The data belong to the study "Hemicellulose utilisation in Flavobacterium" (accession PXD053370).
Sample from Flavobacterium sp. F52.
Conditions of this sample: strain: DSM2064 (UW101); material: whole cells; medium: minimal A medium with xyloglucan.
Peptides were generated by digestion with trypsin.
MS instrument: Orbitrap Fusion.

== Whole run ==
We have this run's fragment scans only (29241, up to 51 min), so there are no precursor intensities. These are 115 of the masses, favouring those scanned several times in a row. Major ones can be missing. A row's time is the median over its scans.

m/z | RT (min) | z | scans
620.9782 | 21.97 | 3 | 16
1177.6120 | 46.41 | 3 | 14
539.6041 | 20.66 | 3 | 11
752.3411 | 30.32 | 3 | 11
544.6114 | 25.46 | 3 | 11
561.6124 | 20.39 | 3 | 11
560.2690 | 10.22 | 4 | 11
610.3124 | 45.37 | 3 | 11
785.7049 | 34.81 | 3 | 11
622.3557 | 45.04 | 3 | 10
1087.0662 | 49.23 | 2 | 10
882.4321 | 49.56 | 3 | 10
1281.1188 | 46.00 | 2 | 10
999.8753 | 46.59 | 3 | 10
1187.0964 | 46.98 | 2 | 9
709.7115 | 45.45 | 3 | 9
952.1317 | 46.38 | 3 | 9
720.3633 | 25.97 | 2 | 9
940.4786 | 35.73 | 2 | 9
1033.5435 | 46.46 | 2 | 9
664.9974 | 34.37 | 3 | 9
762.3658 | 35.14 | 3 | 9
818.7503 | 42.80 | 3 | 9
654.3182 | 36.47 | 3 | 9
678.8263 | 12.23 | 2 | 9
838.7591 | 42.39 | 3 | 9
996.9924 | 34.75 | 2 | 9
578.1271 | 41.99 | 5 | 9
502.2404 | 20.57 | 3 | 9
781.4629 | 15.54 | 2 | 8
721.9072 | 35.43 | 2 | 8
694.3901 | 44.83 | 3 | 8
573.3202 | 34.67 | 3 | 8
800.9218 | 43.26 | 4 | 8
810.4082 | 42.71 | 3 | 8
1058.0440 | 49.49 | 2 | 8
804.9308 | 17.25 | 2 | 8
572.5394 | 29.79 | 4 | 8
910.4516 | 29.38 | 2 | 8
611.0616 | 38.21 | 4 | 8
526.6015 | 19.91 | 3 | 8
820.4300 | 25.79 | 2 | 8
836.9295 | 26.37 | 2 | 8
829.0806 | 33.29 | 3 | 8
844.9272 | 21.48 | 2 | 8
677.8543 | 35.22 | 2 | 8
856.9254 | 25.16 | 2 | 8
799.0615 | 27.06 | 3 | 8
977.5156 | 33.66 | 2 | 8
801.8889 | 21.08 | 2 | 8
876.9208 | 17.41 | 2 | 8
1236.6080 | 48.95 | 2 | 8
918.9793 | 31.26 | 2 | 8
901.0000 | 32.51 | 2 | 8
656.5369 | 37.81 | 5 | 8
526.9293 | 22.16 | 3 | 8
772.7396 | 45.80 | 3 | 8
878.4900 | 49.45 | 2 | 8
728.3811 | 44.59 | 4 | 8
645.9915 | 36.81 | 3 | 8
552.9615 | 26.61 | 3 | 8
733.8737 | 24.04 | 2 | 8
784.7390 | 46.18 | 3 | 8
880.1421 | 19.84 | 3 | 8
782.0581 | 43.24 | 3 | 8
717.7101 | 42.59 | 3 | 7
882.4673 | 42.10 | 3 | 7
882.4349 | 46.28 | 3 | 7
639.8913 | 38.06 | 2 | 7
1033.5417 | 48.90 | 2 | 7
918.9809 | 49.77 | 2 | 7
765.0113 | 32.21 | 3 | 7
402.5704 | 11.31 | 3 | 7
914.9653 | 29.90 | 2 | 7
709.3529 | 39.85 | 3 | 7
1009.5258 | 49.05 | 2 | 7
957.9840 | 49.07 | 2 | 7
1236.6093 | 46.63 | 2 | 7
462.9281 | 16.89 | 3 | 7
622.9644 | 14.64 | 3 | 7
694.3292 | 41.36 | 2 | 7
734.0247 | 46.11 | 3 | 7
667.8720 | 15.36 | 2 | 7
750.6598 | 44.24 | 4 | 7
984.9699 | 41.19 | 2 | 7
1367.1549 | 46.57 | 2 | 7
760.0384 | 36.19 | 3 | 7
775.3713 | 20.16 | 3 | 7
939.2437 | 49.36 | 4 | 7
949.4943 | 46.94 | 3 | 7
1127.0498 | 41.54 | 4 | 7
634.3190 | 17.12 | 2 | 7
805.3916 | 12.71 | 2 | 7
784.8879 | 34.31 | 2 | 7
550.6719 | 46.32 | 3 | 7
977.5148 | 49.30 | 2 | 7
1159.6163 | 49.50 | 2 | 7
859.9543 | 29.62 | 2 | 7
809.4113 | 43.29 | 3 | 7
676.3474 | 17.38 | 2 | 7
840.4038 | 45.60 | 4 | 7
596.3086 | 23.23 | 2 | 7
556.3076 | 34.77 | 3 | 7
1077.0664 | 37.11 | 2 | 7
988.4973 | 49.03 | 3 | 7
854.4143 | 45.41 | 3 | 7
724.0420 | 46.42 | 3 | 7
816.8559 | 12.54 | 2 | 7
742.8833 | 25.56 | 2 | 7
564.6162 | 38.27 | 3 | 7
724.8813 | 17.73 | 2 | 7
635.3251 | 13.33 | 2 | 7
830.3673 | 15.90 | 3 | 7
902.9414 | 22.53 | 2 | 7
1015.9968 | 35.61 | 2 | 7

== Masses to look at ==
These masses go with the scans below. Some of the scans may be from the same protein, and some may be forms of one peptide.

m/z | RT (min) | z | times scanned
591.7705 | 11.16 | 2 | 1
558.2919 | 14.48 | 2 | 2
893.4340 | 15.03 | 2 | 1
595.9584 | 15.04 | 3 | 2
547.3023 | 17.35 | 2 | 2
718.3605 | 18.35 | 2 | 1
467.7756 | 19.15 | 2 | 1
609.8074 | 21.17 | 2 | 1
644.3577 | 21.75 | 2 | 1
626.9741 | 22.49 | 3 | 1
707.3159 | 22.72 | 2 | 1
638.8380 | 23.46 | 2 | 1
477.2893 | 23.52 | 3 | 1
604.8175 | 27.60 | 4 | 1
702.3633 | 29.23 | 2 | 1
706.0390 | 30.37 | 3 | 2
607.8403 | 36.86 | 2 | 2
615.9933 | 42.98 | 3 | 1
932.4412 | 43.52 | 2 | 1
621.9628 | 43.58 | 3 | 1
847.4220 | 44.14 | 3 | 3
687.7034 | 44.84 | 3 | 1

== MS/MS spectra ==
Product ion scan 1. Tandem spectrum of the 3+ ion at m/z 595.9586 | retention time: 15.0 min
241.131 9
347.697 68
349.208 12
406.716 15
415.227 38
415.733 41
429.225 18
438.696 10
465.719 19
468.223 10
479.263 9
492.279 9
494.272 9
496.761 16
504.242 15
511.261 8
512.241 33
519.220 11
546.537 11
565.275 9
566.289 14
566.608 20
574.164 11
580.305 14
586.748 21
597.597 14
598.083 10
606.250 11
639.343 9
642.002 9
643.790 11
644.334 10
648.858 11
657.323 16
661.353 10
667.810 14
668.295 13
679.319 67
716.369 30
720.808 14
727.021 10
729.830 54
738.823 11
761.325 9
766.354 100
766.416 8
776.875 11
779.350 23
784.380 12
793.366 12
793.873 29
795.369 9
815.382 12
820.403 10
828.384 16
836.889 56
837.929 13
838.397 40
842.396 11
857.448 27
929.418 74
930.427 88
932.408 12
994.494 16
Call: ISKPGNPYYSNTDTTK
Estimated confidence: 99%
Labelled peaks: 349.208 = y3+ | 565.275 = y5+ | 679.319 = y6+ | 766.354 = y7+ | 929.418 = y8+ | 793.366 = y14++ | 836.889 = y15++ | 347.697 = b7++ | 857.448 = b8+ | 429.225 = b8++ | 586.748 = y10-NH3++ | 643.790 = y11-NH3++ | 720.808 = y13-NH3++ | 784.380 = y14-H2O++ | 828.384 = y15-NH3++ | 580.305 = b6-NH3+

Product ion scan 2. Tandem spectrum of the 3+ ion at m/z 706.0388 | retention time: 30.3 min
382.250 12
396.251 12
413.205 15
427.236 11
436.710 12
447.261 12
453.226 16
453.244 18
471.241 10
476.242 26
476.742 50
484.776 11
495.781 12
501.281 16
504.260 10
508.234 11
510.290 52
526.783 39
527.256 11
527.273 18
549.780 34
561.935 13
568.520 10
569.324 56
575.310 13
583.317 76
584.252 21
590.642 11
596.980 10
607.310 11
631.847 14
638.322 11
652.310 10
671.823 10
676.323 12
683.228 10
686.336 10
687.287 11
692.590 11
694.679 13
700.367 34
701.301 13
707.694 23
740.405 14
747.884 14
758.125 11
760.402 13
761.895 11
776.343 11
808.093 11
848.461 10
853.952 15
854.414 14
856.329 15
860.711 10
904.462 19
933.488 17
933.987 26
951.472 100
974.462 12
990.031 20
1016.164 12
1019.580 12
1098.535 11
Call: HLSDGKPLGIFPAGEVSTYK
Estimated confidence: 90%
From: Phospholipid/glycerol acyltransferase (NU08_2993, A0A444VWX5, Flavobacterium anhuiense)
Labelled peaks: 854.414 = y8+ | 951.472 = y9+ | 476.242 = y9++ | 1098.535 = y10+ | 549.780 = y10++ | 933.488 = y18++ | 990.031 = y19++ | 638.322 = b6+ | 848.461 = b8+ | 453.244 = b9++ | 583.317 = b11++ | 631.847 = b12++ | 760.402 = b15++ | 501.281 = b10-NH3++ | 700.367 = precursor-NH3+++ | 933.987 = y18++ isotope

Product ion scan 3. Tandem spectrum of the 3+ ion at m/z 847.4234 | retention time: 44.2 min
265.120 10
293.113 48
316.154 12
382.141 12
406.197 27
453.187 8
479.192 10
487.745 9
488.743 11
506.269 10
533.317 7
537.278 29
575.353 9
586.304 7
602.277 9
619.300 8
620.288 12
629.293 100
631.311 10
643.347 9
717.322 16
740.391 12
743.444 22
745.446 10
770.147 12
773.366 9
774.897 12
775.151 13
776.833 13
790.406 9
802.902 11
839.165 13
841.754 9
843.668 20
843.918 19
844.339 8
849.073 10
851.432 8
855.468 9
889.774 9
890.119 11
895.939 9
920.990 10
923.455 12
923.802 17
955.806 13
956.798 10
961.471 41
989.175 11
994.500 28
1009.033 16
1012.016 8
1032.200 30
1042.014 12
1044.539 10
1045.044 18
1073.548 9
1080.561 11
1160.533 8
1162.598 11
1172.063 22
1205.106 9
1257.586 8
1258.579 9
Call: MSYAALLSHVPIPSENIFEMYK
Estimated confidence: 90%
Labelled peaks: 717.322 = y5+ | 1160.533 = y9+ | 1257.586 = y10+ | 629.293 = y10++ | 895.939 = y15++ | 1009.033 = y17++ | 1044.539 = y18++ | 1205.106 = y21++ | 382.141 = b3+ | 453.187 = b4+ | 487.745 = b9++ | 1073.548 = b10+ | 537.278 = b10++ | 620.288 = y10-H2O++ | 774.897 = y13-H2O++ | 843.918 = y14-NH3++ | 619.300 = b6-H2O+ | 1042.014 = b19-NH3++ | 841.754 = precursor-NH3+++ | 1045.044 = y18++ isotope | 1258.579 = y10+ isotope

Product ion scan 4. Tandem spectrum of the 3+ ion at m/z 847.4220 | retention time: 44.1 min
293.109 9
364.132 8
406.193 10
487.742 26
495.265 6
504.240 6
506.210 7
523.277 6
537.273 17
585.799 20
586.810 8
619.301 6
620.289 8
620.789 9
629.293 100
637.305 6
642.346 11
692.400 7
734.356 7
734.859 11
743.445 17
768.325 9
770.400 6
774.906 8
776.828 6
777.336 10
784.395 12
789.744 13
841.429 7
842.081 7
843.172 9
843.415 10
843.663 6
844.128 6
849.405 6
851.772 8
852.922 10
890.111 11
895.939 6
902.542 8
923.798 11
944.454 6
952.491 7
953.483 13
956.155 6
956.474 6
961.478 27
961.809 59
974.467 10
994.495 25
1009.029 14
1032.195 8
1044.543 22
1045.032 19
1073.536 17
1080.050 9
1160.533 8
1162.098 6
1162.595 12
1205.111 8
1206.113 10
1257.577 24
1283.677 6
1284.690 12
The same precursor as scan 3 and at about the same time. Shared peaks include scan 3's b10++, y9+, y10+, y10++, y15++, y17++, y18++ and y21++.
Call: MSYAALLSHVPIPSENIFEMYK
Estimated confidence: 99%
Labelled peaks: 944.454 = y7+ | 1160.533 = y9+ | 1257.577 = y10+ | 629.293 = y10++ | 734.356 = y12++ | 895.939 = y15++ | 952.491 = y16++ | 1009.029 = y17++ | 1044.543 = y18++ | 1080.050 = y19++ | 1205.111 = y21++ | 637.305 = b6+ | 974.467 = b9+ | 487.742 = b9++ | 1073.536 = b10+ | 537.273 = b10++ | 585.799 = b11++ | 1283.677 = b12+ | 642.346 = b12++ | 620.289 = y10-H2O++ | 620.789 = y10-NH3++ | 774.906 = y13-H2O++ | 843.415 = y14-H2O++ | 364.132 = b3-H2O+ | 506.210 = b5-H2O+ | 619.301 = b6-H2O+ | 956.474 = b9-H2O+ | 841.429 = precursor-H2O+++ | 734.859 = y12++ isotope

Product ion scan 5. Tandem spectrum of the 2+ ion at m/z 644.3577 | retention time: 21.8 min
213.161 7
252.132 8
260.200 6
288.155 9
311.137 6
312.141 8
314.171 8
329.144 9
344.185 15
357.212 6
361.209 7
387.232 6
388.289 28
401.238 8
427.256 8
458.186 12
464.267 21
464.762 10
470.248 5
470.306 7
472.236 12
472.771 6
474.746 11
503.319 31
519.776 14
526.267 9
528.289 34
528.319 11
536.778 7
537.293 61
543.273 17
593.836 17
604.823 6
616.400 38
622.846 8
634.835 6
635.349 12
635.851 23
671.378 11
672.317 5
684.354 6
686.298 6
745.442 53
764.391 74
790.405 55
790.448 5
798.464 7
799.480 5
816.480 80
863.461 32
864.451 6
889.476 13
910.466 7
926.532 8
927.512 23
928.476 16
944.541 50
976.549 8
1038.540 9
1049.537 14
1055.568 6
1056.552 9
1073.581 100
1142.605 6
Call: TIEQAEIDKLK
Estimated confidence: 98%
Labelled peaks: 260.200 = y2+ | 388.289 = y3+ | 503.319 = y4+ | 616.400 = y5+ | 745.442 = y6+ | 816.480 = y7+ | 944.541 = y8+ | 472.771 = y8++ | 1073.581 = y9+ | 537.293 = y9++ | 593.836 = y10++ | 344.185 = b3+ | 472.236 = b4+ | 543.273 = b5+ | 672.317 = b6+ | 798.464 = y7-H2O+ | 926.532 = y8-H2O+ | 927.512 = y8-NH3+ | 1055.568 = y9-H2O+ | 1056.552 = y9-NH3+ | 528.289 = y9-H2O++ | 635.349 = precursor-H2O++ | 635.851 = precursor-NH3++ | 311.137 = EQA-H2O internal | 314.171 = AEI internal | 329.144 = EQA internal | 357.212 = IDK internal | 458.186 = EQAE internal

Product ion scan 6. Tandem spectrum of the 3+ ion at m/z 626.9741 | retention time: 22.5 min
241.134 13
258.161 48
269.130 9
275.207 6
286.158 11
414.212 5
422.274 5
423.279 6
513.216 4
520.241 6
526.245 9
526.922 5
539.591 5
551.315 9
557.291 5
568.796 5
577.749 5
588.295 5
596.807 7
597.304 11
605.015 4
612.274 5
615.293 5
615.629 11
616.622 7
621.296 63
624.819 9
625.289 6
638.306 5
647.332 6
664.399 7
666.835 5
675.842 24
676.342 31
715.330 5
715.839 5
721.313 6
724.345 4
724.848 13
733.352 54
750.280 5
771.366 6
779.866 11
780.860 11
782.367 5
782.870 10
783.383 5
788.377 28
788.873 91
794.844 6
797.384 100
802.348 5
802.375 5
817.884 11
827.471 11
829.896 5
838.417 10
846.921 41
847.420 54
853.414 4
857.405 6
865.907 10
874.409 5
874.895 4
Call: WVQDGTGGNHYIEFKK
Estimated confidence: 99%
Labelled peaks: 275.207 = y2+ | 422.274 = y3+ | 551.315 = y4+ | 664.399 = y5+ | 827.471 = y6+ | 596.807 = y10++ | 647.332 = y11++ | 675.842 = y12++ | 733.352 = y13++ | 797.384 = y14++ | 846.921 = y15++ | 286.158 = b2+ | 414.212 = b3+ | 588.295 = y10-NH3++ | 666.835 = y12-H2O++ | 724.345 = y13-H2O++ | 724.848 = y13-NH3++ | 788.377 = y14-H2O++ | 788.873 = y14-NH3++ | 258.161 = a2+ | 621.296 = precursor-NH3+++ | 676.342 = y12++ isotope | 847.420 = y15++ isotope

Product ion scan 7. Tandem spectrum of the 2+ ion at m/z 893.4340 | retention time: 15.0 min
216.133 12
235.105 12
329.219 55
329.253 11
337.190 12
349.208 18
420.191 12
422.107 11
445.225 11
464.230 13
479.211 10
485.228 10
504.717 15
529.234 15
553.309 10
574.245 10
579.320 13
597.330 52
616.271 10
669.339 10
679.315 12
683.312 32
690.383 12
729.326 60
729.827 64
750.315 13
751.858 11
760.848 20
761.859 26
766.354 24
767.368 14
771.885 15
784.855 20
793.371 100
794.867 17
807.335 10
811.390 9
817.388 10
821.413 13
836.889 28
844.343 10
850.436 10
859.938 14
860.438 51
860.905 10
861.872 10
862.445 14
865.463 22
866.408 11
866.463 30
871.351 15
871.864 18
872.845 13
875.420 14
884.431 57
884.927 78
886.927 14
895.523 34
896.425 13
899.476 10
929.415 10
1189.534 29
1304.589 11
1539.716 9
The same neutral mass as scan 1, in a different charge state and at about the same time. The peaks in common include that scan's y3+, y6+, y7+, y8+, y14++ and y15++.
Call: ISKPGNPYYSNTDTTK
Estimated confidence: 99%
Labelled peaks: 349.208 = y3+ | 464.230 = y4+ | 679.315 = y6+ | 766.354 = y7+ | 929.415 = y8+ | 1189.534 = y10+ | 729.326 = y13++ | 793.371 = y14++ | 836.889 = y15++ | 329.219 = b3+ | 597.330 = b6+ | 784.855 = y14-NH3++ | 579.320 = b6-H2O+ | 760.848 = b14-H2O++ | 884.431 = precursor-H2O++ | 884.927 = precursor-NH3++ | 216.133 = SK internal | 529.234 = PGNPY internal | 729.827 = y13++ isotope

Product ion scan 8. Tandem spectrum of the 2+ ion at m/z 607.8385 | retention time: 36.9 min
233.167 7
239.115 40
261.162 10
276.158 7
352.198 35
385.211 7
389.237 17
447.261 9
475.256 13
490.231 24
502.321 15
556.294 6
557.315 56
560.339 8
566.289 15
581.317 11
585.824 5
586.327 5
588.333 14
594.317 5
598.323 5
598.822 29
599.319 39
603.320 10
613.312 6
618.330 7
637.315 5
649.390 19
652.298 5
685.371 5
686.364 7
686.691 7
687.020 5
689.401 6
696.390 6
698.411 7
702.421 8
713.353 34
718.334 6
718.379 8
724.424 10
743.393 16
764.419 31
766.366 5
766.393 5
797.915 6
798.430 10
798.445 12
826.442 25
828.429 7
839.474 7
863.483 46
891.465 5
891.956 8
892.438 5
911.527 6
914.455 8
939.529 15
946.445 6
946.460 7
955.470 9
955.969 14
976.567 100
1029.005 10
Call: THLVDFLLEK
Estimated confidence: 90%
Next best: THLVDFLIEK 5%
I/L variants: identical fragment masses.
From: DUF1343 domain-containing protein (BWK62_07885, A0A246GAM0, Flavobacterium columnare)
Labelled peaks for the leading candidate: 276.158 = y2+ | 389.237 = y3+ | 502.321 = y4+ | 649.390 = y5+ | 764.419 = y6+ | 863.483 = y7+ | 976.567 = y8+ | 557.315 = y9++ | 239.115 = b2+ | 352.198 = b3+ | 566.289 = b5+ | 713.353 = b6+ | 826.442 = b7+ | 939.529 = b8+ | 798.445 = a7+ | 911.527 = a8+ | 599.319 = precursor-NH3++ | 475.256 = LVDF internal

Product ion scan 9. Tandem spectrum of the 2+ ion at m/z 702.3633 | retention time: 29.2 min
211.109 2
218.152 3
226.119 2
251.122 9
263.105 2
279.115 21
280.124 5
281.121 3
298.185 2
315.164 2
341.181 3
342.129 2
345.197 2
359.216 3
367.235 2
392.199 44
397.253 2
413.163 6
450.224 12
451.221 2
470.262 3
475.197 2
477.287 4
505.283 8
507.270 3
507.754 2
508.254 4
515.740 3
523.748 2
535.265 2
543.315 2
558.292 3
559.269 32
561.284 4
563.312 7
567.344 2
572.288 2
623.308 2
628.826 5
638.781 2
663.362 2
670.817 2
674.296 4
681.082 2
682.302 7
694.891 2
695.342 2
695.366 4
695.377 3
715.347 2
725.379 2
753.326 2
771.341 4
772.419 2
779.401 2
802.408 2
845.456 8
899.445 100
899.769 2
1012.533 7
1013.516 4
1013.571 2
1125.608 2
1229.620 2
Call: FMLIPKDPEDAK
Estimated confidence: 99%
From: Peptide chain release factor 1 (prfA, A0A444VYB4, Flavobacterium anhuiense)
Labelled peaks: 218.152 = y2+ | 559.269 = y5+ | 674.296 = y6+ | 899.445 = y8+ | 450.224 = y8++ | 1012.533 = y9+ | 1125.608 = y10+ | 563.312 = y10++ | 628.826 = y11++ | 279.115 = b2+ | 392.199 = b3+ | 505.283 = b4+ | 845.456 = b7+ | 315.164 = y3-H2O+ | 251.122 = a2+ | 477.287 = a4+ | 341.181 = PKD internal | 342.129 = DPE internal | 413.163 = PEDA internal | 682.302 = PKDPED internal

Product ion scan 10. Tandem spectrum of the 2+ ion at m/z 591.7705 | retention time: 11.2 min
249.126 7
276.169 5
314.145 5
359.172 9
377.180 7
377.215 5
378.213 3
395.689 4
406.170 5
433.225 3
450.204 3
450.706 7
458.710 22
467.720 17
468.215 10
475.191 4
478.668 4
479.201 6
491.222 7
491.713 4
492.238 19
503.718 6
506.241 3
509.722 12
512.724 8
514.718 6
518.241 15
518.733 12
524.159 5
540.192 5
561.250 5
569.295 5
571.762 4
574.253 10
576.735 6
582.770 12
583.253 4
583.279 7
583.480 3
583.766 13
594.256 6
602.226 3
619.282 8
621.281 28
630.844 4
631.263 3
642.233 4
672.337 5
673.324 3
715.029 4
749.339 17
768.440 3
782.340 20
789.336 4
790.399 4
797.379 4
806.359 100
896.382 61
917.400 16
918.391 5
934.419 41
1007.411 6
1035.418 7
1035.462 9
Call: FTQGQEDTTR
Estimated confidence: 99%
Labelled peaks: 276.169 = y2+ | 377.215 = y3+ | 492.238 = y4+ | 621.281 = y5+ | 749.339 = y6+ | 806.359 = y7+ | 934.419 = y8+ | 467.720 = y8++ | 1035.462 = y9+ | 518.241 = y9++ | 249.126 = b2+ | 377.180 = b3+ | 789.336 = y7-NH3+ | 917.400 = y8-NH3+ | 458.710 = y8-H2O++ | 509.722 = y9-NH3++ | 359.172 = b3-H2O+ | 582.770 = precursor-H2O++ | 583.253 = precursor-NH3++ | 314.145 = QGQ internal

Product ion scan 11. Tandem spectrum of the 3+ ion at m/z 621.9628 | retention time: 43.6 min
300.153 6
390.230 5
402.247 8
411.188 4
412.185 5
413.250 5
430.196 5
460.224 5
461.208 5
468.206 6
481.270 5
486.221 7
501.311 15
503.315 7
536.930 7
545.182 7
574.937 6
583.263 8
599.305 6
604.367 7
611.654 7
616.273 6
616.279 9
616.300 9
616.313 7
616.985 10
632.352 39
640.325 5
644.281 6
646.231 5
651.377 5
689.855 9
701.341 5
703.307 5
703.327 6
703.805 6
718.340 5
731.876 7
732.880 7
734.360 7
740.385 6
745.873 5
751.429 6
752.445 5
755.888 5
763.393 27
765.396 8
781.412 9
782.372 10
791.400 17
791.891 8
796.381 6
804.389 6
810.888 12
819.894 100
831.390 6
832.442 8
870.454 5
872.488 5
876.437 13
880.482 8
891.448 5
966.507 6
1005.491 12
Call: GMEGLEEINQMMVNLR
Estimated confidence: 90%
Labelled peaks: 402.247 = y3+ | 501.311 = y4+ | 632.352 = y5+ | 763.393 = y6+ | 891.448 = y7+ | 1005.491 = y8+ | 616.279 = precursor-NH3+++

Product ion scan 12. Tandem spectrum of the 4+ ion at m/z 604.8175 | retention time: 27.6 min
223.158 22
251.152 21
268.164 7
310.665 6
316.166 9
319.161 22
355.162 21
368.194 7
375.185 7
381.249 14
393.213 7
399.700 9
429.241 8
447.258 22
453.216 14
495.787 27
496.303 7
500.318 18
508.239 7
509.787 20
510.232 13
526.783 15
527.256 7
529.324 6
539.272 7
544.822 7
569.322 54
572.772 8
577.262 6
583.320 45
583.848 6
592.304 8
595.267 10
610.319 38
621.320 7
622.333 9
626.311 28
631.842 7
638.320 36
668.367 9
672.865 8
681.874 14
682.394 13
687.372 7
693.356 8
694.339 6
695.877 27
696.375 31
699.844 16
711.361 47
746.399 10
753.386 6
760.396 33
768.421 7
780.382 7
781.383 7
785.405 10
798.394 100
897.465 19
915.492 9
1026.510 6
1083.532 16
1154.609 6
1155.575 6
Against scan 2, this peptide measures about 300.15 Da heavier. Recurring here: that scan's b6+, b11++, b12++ and b15++. Shifted by that mass, divided by the ion's charge: that scan's y9++ to 626.311 (y12++ here), y10++ to 699.844 (y13++ here).
Call: HLSDGKPLGIFPAGEVSTYKDGK
Estimated confidence: 99%
From: Phospholipid/glycerol acyltransferase (NU08_2993, A0A444VWX5, Flavobacterium anhuiense)
Labelled peaks: 319.161 = y3+ | 447.258 = y4+ | 610.319 = y5+ | 711.361 = y6+ | 798.394 = y7+ | 399.700 = y7++ | 897.465 = y8+ | 1026.510 = y9+ | 1083.532 = y10+ | 626.311 = y12++ | 699.844 = y13++ | 251.152 = b2+ | 453.216 = b4+ | 510.232 = b5+ | 638.320 = b6+ | 368.194 = b7++ | 509.787 = b10++ | 583.320 = b11++ | 631.842 = b12++ | 695.877 = b14++ | 760.396 = b15++ | 429.241 = y4-H2O+ | 592.304 = y5-H2O+ | 693.356 = y6-H2O+ | 694.339 = y6-NH3+ | 780.382 = y7-H2O+ | 781.383 = y7-NH3+ | 310.665 = b6-H2O++ | 687.372 = b14-NH3++ | 223.158 = a2+ | 268.164 = PLG internal | 316.166 = FPA internal | 355.162 = PAGE internal | 381.249 = PLGI internal | 393.213 = TYK internal | 508.239 = TYKD internal | 696.375 = b14++ isotope

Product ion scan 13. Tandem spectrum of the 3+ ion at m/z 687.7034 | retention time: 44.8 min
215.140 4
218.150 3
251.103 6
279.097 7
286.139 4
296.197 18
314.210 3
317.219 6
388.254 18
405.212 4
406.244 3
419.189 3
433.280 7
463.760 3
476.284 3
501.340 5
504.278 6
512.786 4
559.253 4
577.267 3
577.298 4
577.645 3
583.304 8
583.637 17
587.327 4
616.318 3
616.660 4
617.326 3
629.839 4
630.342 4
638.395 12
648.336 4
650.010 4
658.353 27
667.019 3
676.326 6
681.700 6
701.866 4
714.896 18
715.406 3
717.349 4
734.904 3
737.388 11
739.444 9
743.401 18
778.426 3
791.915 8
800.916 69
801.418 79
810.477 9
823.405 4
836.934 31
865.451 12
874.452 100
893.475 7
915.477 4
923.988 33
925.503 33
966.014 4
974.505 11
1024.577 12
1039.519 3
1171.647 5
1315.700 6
Call: unassigned

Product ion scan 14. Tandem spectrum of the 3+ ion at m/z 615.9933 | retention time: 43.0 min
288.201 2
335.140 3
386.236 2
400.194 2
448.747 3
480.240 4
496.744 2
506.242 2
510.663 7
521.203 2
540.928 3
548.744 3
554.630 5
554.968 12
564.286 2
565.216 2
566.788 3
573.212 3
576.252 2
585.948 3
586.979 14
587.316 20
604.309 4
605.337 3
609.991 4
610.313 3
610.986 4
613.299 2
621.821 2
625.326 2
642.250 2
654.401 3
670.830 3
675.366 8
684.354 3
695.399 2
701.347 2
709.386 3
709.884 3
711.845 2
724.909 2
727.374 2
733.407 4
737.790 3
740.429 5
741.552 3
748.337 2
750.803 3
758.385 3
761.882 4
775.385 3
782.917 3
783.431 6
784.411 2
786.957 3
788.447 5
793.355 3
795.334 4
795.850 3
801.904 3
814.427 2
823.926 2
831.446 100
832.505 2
Call: SPPFRPNYFSFLFVK
Estimated confidence: 99%
Labelled peaks: 740.429 = y6+ | 709.386 = y11++ | 782.917 = y12++ | 831.446 = y13++ | 554.630 = y13+++ | 586.979 = y14+++ | 480.240 = b8++ | 670.830 = b11++ | 727.374 = b12++ | 609.991 = precursor-H2O+++ | 610.313 = precursor-NH3+++ | 775.385 = PFRPNY internal | 587.316 = y14+++ isotope | 709.884 = y11++ isotope

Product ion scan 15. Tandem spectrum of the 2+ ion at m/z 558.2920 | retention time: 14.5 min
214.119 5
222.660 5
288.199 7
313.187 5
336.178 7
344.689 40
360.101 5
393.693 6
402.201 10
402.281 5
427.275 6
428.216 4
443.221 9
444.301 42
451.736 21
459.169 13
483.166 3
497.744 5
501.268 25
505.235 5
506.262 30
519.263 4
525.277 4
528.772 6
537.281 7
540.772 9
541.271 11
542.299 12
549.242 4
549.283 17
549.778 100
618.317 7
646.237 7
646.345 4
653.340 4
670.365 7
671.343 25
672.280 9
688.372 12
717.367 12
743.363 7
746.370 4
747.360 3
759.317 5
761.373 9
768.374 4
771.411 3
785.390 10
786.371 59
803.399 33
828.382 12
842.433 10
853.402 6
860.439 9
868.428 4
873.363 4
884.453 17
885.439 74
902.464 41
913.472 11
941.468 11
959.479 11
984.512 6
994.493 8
Call: NVVDEDRIR
Estimated confidence: 99%
Labelled peaks: 288.199 = y2+ | 444.301 = y3+ | 688.372 = y5+ | 344.689 = y5++ | 803.399 = y6+ | 402.201 = y6++ | 902.464 = y7+ | 451.736 = y7++ | 501.268 = y8++ | 214.119 = b2+ | 313.187 = b3+ | 428.216 = b4+ | 672.280 = b6+ | 828.382 = b7+ | 941.468 = b8+ | 427.275 = y3-NH3+ | 542.299 = y4-NH3+ | 670.365 = y5-H2O+ | 671.343 = y5-NH3+ | 336.178 = y5-NH3++ | 785.390 = y6-H2O+ | 786.371 = y6-NH3+ | 393.693 = y6-NH3++ | 884.453 = y7-H2O+ | 885.439 = y7-NH3+ | 443.221 = y7-NH3++ | 984.512 = y8-NH3+ | 913.472 = a8+ | 549.283 = precursor-H2O++ | 549.778 = precursor-NH3++ | 360.101 = DED internal | 459.169 = VDED internal

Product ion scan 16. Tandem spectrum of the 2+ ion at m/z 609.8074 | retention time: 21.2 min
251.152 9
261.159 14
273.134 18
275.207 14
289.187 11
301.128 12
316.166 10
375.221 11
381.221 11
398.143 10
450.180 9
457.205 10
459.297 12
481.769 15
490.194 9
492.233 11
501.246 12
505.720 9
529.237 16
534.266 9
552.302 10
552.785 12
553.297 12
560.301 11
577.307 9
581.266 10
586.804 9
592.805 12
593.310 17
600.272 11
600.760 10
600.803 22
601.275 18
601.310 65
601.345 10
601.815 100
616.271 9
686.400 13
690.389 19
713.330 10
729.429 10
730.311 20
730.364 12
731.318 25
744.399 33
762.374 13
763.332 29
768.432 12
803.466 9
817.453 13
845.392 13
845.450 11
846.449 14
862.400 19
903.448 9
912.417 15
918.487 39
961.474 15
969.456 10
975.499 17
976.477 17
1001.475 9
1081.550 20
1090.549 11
Call: HYDLSNLSAAK
Estimated confidence: 99%
Labelled peaks: 289.187 = y3+ | 690.389 = y7+ | 803.466 = y8+ | 918.487 = y9+ | 1081.550 = y10+ | 301.128 = b2+ | 529.237 = b4+ | 616.271 = b5+ | 730.311 = b6+ | 1001.475 = b9+ | 501.246 = b9++ | 398.143 = b3-H2O+ | 912.417 = b8-H2O+ | 457.205 = b8-NH3++ | 492.233 = b9-H2O++ | 273.134 = a2+ | 600.803 = precursor-H2O++

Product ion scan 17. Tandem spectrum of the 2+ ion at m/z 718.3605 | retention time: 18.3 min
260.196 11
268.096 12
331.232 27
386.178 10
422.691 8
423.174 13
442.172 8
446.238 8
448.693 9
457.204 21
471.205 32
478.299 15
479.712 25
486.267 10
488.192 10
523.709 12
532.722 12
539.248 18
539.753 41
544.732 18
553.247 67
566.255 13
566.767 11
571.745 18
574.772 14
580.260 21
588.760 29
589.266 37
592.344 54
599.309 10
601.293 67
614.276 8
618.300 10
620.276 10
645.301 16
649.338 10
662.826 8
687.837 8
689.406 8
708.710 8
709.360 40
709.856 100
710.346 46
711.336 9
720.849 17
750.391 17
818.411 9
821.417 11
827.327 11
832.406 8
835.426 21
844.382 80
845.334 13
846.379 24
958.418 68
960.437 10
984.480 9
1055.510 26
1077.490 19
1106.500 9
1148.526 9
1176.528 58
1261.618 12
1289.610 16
Call: ISREDQDNFALK
Estimated confidence: 99%
Labelled peaks: 260.196 = y2+ | 331.232 = y3+ | 478.299 = y4+ | 592.344 = y5+ | 835.426 = y7+ | 618.300 = y10++ | 486.267 = b4+ | 601.293 = b5+ | 844.382 = b7+ | 422.691 = b7++ | 958.418 = b8+ | 479.712 = b8++ | 553.247 = b9++ | 1176.528 = b10+ | 588.760 = b10++ | 1289.610 = b11+ | 645.301 = b11++ | 818.411 = y7-NH3+ | 711.336 = b6-H2O+ | 471.205 = b8-NH3++ | 544.732 = b9-NH3++ | 1148.526 = a10+ | 1261.618 = a11+ | 709.360 = precursor-H2O++ | 446.238 = NFAL internal | 589.266 = b10++ isotope

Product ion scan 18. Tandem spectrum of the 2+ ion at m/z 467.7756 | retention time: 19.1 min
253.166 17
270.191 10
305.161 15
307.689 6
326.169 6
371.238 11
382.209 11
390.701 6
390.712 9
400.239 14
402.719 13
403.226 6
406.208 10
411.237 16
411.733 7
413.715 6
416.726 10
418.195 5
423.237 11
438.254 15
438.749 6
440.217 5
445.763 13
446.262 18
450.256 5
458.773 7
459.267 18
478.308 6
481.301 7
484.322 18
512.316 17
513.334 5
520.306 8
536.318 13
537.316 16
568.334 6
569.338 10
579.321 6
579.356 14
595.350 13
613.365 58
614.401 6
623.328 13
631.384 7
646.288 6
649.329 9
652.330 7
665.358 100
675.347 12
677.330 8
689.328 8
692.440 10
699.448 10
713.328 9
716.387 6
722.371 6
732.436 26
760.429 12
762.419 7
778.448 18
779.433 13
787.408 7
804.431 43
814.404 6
Call: LREITFR
Estimated confidence: 99%
From: Phospholipid/glycerol acyltransferase (NU08_2993, A0A444VWX5, Flavobacterium anhuiense)
Labelled peaks: 423.237 = y3+ | 536.318 = y4+ | 665.358 = y5+ | 411.237 = y6++ | 270.191 = b2+ | 512.316 = b4+ | 613.365 = b5+ | 760.429 = b6+ | 305.161 = y2-NH3+ | 406.208 = y3-NH3+ | 804.431 = y6-NH3+ | 402.719 = y6-NH3++ | 253.166 = b2-NH3+ | 382.209 = b3-NH3+ | 595.350 = b5-H2O+ | 371.238 = a3+ | 484.322 = a4+ | 732.436 = a6+ | 458.773 = precursor-H2O++ | 459.267 = precursor-NH3++

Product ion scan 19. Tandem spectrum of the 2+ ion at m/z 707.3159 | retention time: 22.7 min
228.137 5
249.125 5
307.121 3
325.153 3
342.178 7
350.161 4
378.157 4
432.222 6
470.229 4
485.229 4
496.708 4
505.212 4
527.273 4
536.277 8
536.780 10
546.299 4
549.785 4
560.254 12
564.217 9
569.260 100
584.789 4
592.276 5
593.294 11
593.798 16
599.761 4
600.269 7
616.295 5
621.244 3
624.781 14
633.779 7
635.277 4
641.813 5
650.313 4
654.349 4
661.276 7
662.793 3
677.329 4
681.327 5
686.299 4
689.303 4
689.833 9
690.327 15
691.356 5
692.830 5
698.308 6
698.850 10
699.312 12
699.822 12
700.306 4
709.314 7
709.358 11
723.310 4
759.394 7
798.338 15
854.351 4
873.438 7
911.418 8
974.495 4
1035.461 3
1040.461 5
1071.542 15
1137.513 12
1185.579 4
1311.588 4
Call: FEPELHDMMHK
Estimated confidence: 99%
From: Phospholipid/glycerol acyltransferase (NU08_2993, A0A444VWX5, Flavobacterium anhuiense)
Labelled peaks: 661.276 = y5+ | 798.338 = y6+ | 911.418 = y7+ | 1040.461 = y8+ | 1137.513 = y9+ | 569.260 = y9++ | 633.779 = y10++ | 616.295 = b5+ | 560.254 = y9-H2O++ | 624.781 = y10-H2O++ | 249.125 = a2+ | 698.308 = precursor-H2O++ | 723.310 = PELHDM internal
Probably mixed in: LNNPTNDVLEQR [z=2] - 342.178 = b3+ | 759.394 = y6+ | 873.438 = y7+ | 1071.542 = y9+ | 1185.579 = y10+

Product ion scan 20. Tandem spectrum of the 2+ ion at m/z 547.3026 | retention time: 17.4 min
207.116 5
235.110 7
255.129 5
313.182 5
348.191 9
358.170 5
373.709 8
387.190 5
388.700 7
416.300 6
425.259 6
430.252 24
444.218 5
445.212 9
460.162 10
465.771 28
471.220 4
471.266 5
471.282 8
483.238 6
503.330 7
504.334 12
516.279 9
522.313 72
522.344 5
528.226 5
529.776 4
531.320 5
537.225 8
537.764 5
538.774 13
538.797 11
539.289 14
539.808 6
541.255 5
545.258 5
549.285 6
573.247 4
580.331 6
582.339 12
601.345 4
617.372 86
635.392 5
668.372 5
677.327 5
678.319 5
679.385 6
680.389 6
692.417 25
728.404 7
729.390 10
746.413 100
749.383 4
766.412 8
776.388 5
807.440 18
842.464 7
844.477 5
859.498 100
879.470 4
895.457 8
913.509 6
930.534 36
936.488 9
Call: YALENSLKR
Estimated confidence: 99%
Labelled peaks: 416.300 = y3+ | 503.330 = y4+ | 617.372 = y5+ | 746.413 = y6+ | 373.709 = y6++ | 859.498 = y7+ | 430.252 = y7++ | 930.534 = y8+ | 465.771 = y8++ | 235.110 = b2+ | 348.191 = b3+ | 728.404 = y6-H2O+ | 729.390 = y6-NH3+ | 842.464 = y7-NH3+ | 913.509 = y8-NH3+

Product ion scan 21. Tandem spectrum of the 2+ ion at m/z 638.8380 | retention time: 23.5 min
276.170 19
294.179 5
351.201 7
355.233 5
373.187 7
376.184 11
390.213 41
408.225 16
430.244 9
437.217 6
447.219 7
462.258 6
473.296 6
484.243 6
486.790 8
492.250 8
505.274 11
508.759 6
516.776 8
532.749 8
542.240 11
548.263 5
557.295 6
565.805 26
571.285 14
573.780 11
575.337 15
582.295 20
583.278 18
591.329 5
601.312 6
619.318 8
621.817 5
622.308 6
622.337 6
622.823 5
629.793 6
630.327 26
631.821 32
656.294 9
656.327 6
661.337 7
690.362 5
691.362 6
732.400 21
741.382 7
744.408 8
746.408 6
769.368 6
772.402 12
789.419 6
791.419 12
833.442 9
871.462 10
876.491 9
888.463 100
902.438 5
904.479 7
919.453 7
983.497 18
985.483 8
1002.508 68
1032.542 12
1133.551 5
Call: LMLEREPNFK
Estimated confidence: 99%
From: Phospholipid/glycerol acyltransferase (NU08_2993, A0A444VWX5, Flavobacterium anhuiense)
Labelled peaks: 294.179 = y2+ | 408.225 = y3+ | 505.274 = y4+ | 919.453 = y7+ | 1032.542 = y8+ | 516.776 = y8++ | 582.295 = y9++ | 772.402 = b6+ | 983.497 = b8+ | 492.250 = b8++ | 276.170 = y2-H2O+ | 390.213 = y3-H2O+ | 902.438 = y7-NH3+ | 573.780 = y9-NH3++ | 744.408 = a6+ | 630.327 = precursor-NH3++

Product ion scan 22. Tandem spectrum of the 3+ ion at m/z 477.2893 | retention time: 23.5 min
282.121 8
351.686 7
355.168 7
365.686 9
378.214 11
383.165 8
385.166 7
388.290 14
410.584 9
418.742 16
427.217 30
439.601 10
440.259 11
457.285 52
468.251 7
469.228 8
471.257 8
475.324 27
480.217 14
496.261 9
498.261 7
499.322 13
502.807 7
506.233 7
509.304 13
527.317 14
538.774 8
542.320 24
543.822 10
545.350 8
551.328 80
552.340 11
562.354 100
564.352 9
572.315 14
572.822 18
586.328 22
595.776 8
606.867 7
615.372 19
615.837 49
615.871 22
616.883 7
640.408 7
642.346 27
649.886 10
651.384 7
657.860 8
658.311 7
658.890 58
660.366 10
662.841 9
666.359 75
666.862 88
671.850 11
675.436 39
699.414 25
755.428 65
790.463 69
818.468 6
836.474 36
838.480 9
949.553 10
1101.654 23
Call: ISKPTIDISSLKK
Estimated confidence: 99%
Labelled peaks: 388.290 = y3+ | 475.324 = y4+ | 562.354 = y5+ | 675.436 = y6+ | 790.463 = y7+ | 502.807 = y9++ | 1101.654 = y10+ | 551.328 = y10++ | 615.372 = y11++ | 410.584 = y11+++ | 658.890 = y12++ | 527.317 = b5+ | 640.408 = b6+ | 755.428 = b7+ | 378.214 = b7++ | 542.320 = y10-H2O++ | 606.867 = y11-NH3++ | 649.886 = y12-H2O++ | 509.304 = b5-H2O+ | 499.322 = a5+ | 427.217 = PTID internal | 615.871 = y11++ isotope

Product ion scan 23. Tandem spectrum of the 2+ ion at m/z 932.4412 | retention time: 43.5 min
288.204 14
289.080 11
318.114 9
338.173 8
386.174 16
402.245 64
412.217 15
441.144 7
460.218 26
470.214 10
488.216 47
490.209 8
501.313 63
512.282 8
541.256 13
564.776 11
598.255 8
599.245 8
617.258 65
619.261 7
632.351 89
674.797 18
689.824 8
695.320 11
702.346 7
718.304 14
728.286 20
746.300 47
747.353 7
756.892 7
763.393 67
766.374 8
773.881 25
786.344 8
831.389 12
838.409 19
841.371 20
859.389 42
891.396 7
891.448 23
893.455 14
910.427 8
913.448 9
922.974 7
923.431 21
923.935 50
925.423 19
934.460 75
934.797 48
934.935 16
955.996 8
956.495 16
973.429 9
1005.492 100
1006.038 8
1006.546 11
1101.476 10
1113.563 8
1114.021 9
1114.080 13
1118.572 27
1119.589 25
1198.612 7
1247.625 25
Same neutral mass as scan 11, at another charge and at about the same time. Recurring here: scan 11's y3+, y4+, y5+, y6+, y7+ and y8+.
Call: GMEGLEEINQMMVNLR
Estimated confidence: 99%
Labelled peaks: 288.204 = y2+ | 402.245 = y3+ | 501.313 = y4+ | 632.351 = y5+ | 763.393 = y6+ | 891.448 = y7+ | 1005.492 = y8+ | 1118.572 = y9+ | 1247.625 = y10+ | 773.881 = y13++ | 838.409 = y14++ | 318.114 = b3+ | 488.216 = b5+ | 617.258 = b6+ | 746.300 = b7+ | 859.389 = b8+ | 973.429 = b9+ | 1101.476 = b10+ | 599.245 = b6-H2O+ | 728.286 = b7-H2O+ | 841.371 = b8-H2O+ | 460.218 = a5+ | 718.304 = a7+ | 831.389 = a8+ | 923.431 = precursor-H2O++ | 923.935 = precursor-NH3++

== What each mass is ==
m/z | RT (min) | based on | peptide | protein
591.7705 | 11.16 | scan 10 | FTQGQEDTTR | -
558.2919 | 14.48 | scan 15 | NVVDEDRIR | -
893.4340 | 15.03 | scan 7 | ISKPGNPYYSNTDTTK | -
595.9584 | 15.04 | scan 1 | ISKPGNPYYSNTDTTK | -
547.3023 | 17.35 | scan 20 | YALENSLKR | -
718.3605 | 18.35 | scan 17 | ISREDQDNFALK | -
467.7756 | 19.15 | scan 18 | LREITFR | Phospholipid/glycerol acyltransferase (A0A444VWX5)
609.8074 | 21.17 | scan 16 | HYDLSNLSAAK | -
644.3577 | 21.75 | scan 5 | TIEQAEIDKLK | -
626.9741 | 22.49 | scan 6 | WVQDGTGGNHYIEFKK | -
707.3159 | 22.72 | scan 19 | FEPELHDMMHK | Phospholipid/glycerol acyltransferase (A0A444VWX5)
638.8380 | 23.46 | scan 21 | LMLEREPNFK | Phospholipid/glycerol acyltransferase (A0A444VWX5)
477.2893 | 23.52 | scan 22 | ISKPTIDISSLKK | -
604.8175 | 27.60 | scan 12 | HLSDGKPLGIFPAGEVSTYKDGK | Phospholipid/glycerol acyltransferase (A0A444VWX5)
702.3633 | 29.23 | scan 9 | FMLIPKDPEDAK | prfA
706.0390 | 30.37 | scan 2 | HLSDGKPLGIFPAGEVSTYK | Phospholipid/glycerol acyltransferase (A0A444VWX5)
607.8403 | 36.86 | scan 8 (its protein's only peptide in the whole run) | THLVDFLLEK | DUF1343 domain-containing protein (A0A246GAM0) (rests on one peptide)
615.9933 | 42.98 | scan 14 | SPPFRPNYFSFLFVK | -
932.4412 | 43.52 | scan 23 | GMEGLEEINQMMVNLR | -
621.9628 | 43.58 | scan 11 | GMEGLEEINQMMVNLR | -
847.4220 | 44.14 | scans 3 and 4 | MSYAALLSHVPIPSENIFEMYK | -
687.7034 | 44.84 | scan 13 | unassigned | -

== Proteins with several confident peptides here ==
- Scans 2, 12, 18, 19 and 21: 5 peptides of Phospholipid/glycerol acyltransferase (NU08_2993, A0A444VWX5, Flavobacterium anhuiense). These scans cover residues 100-109, 151-173, 342-348 and 409-419 of its 600 residues.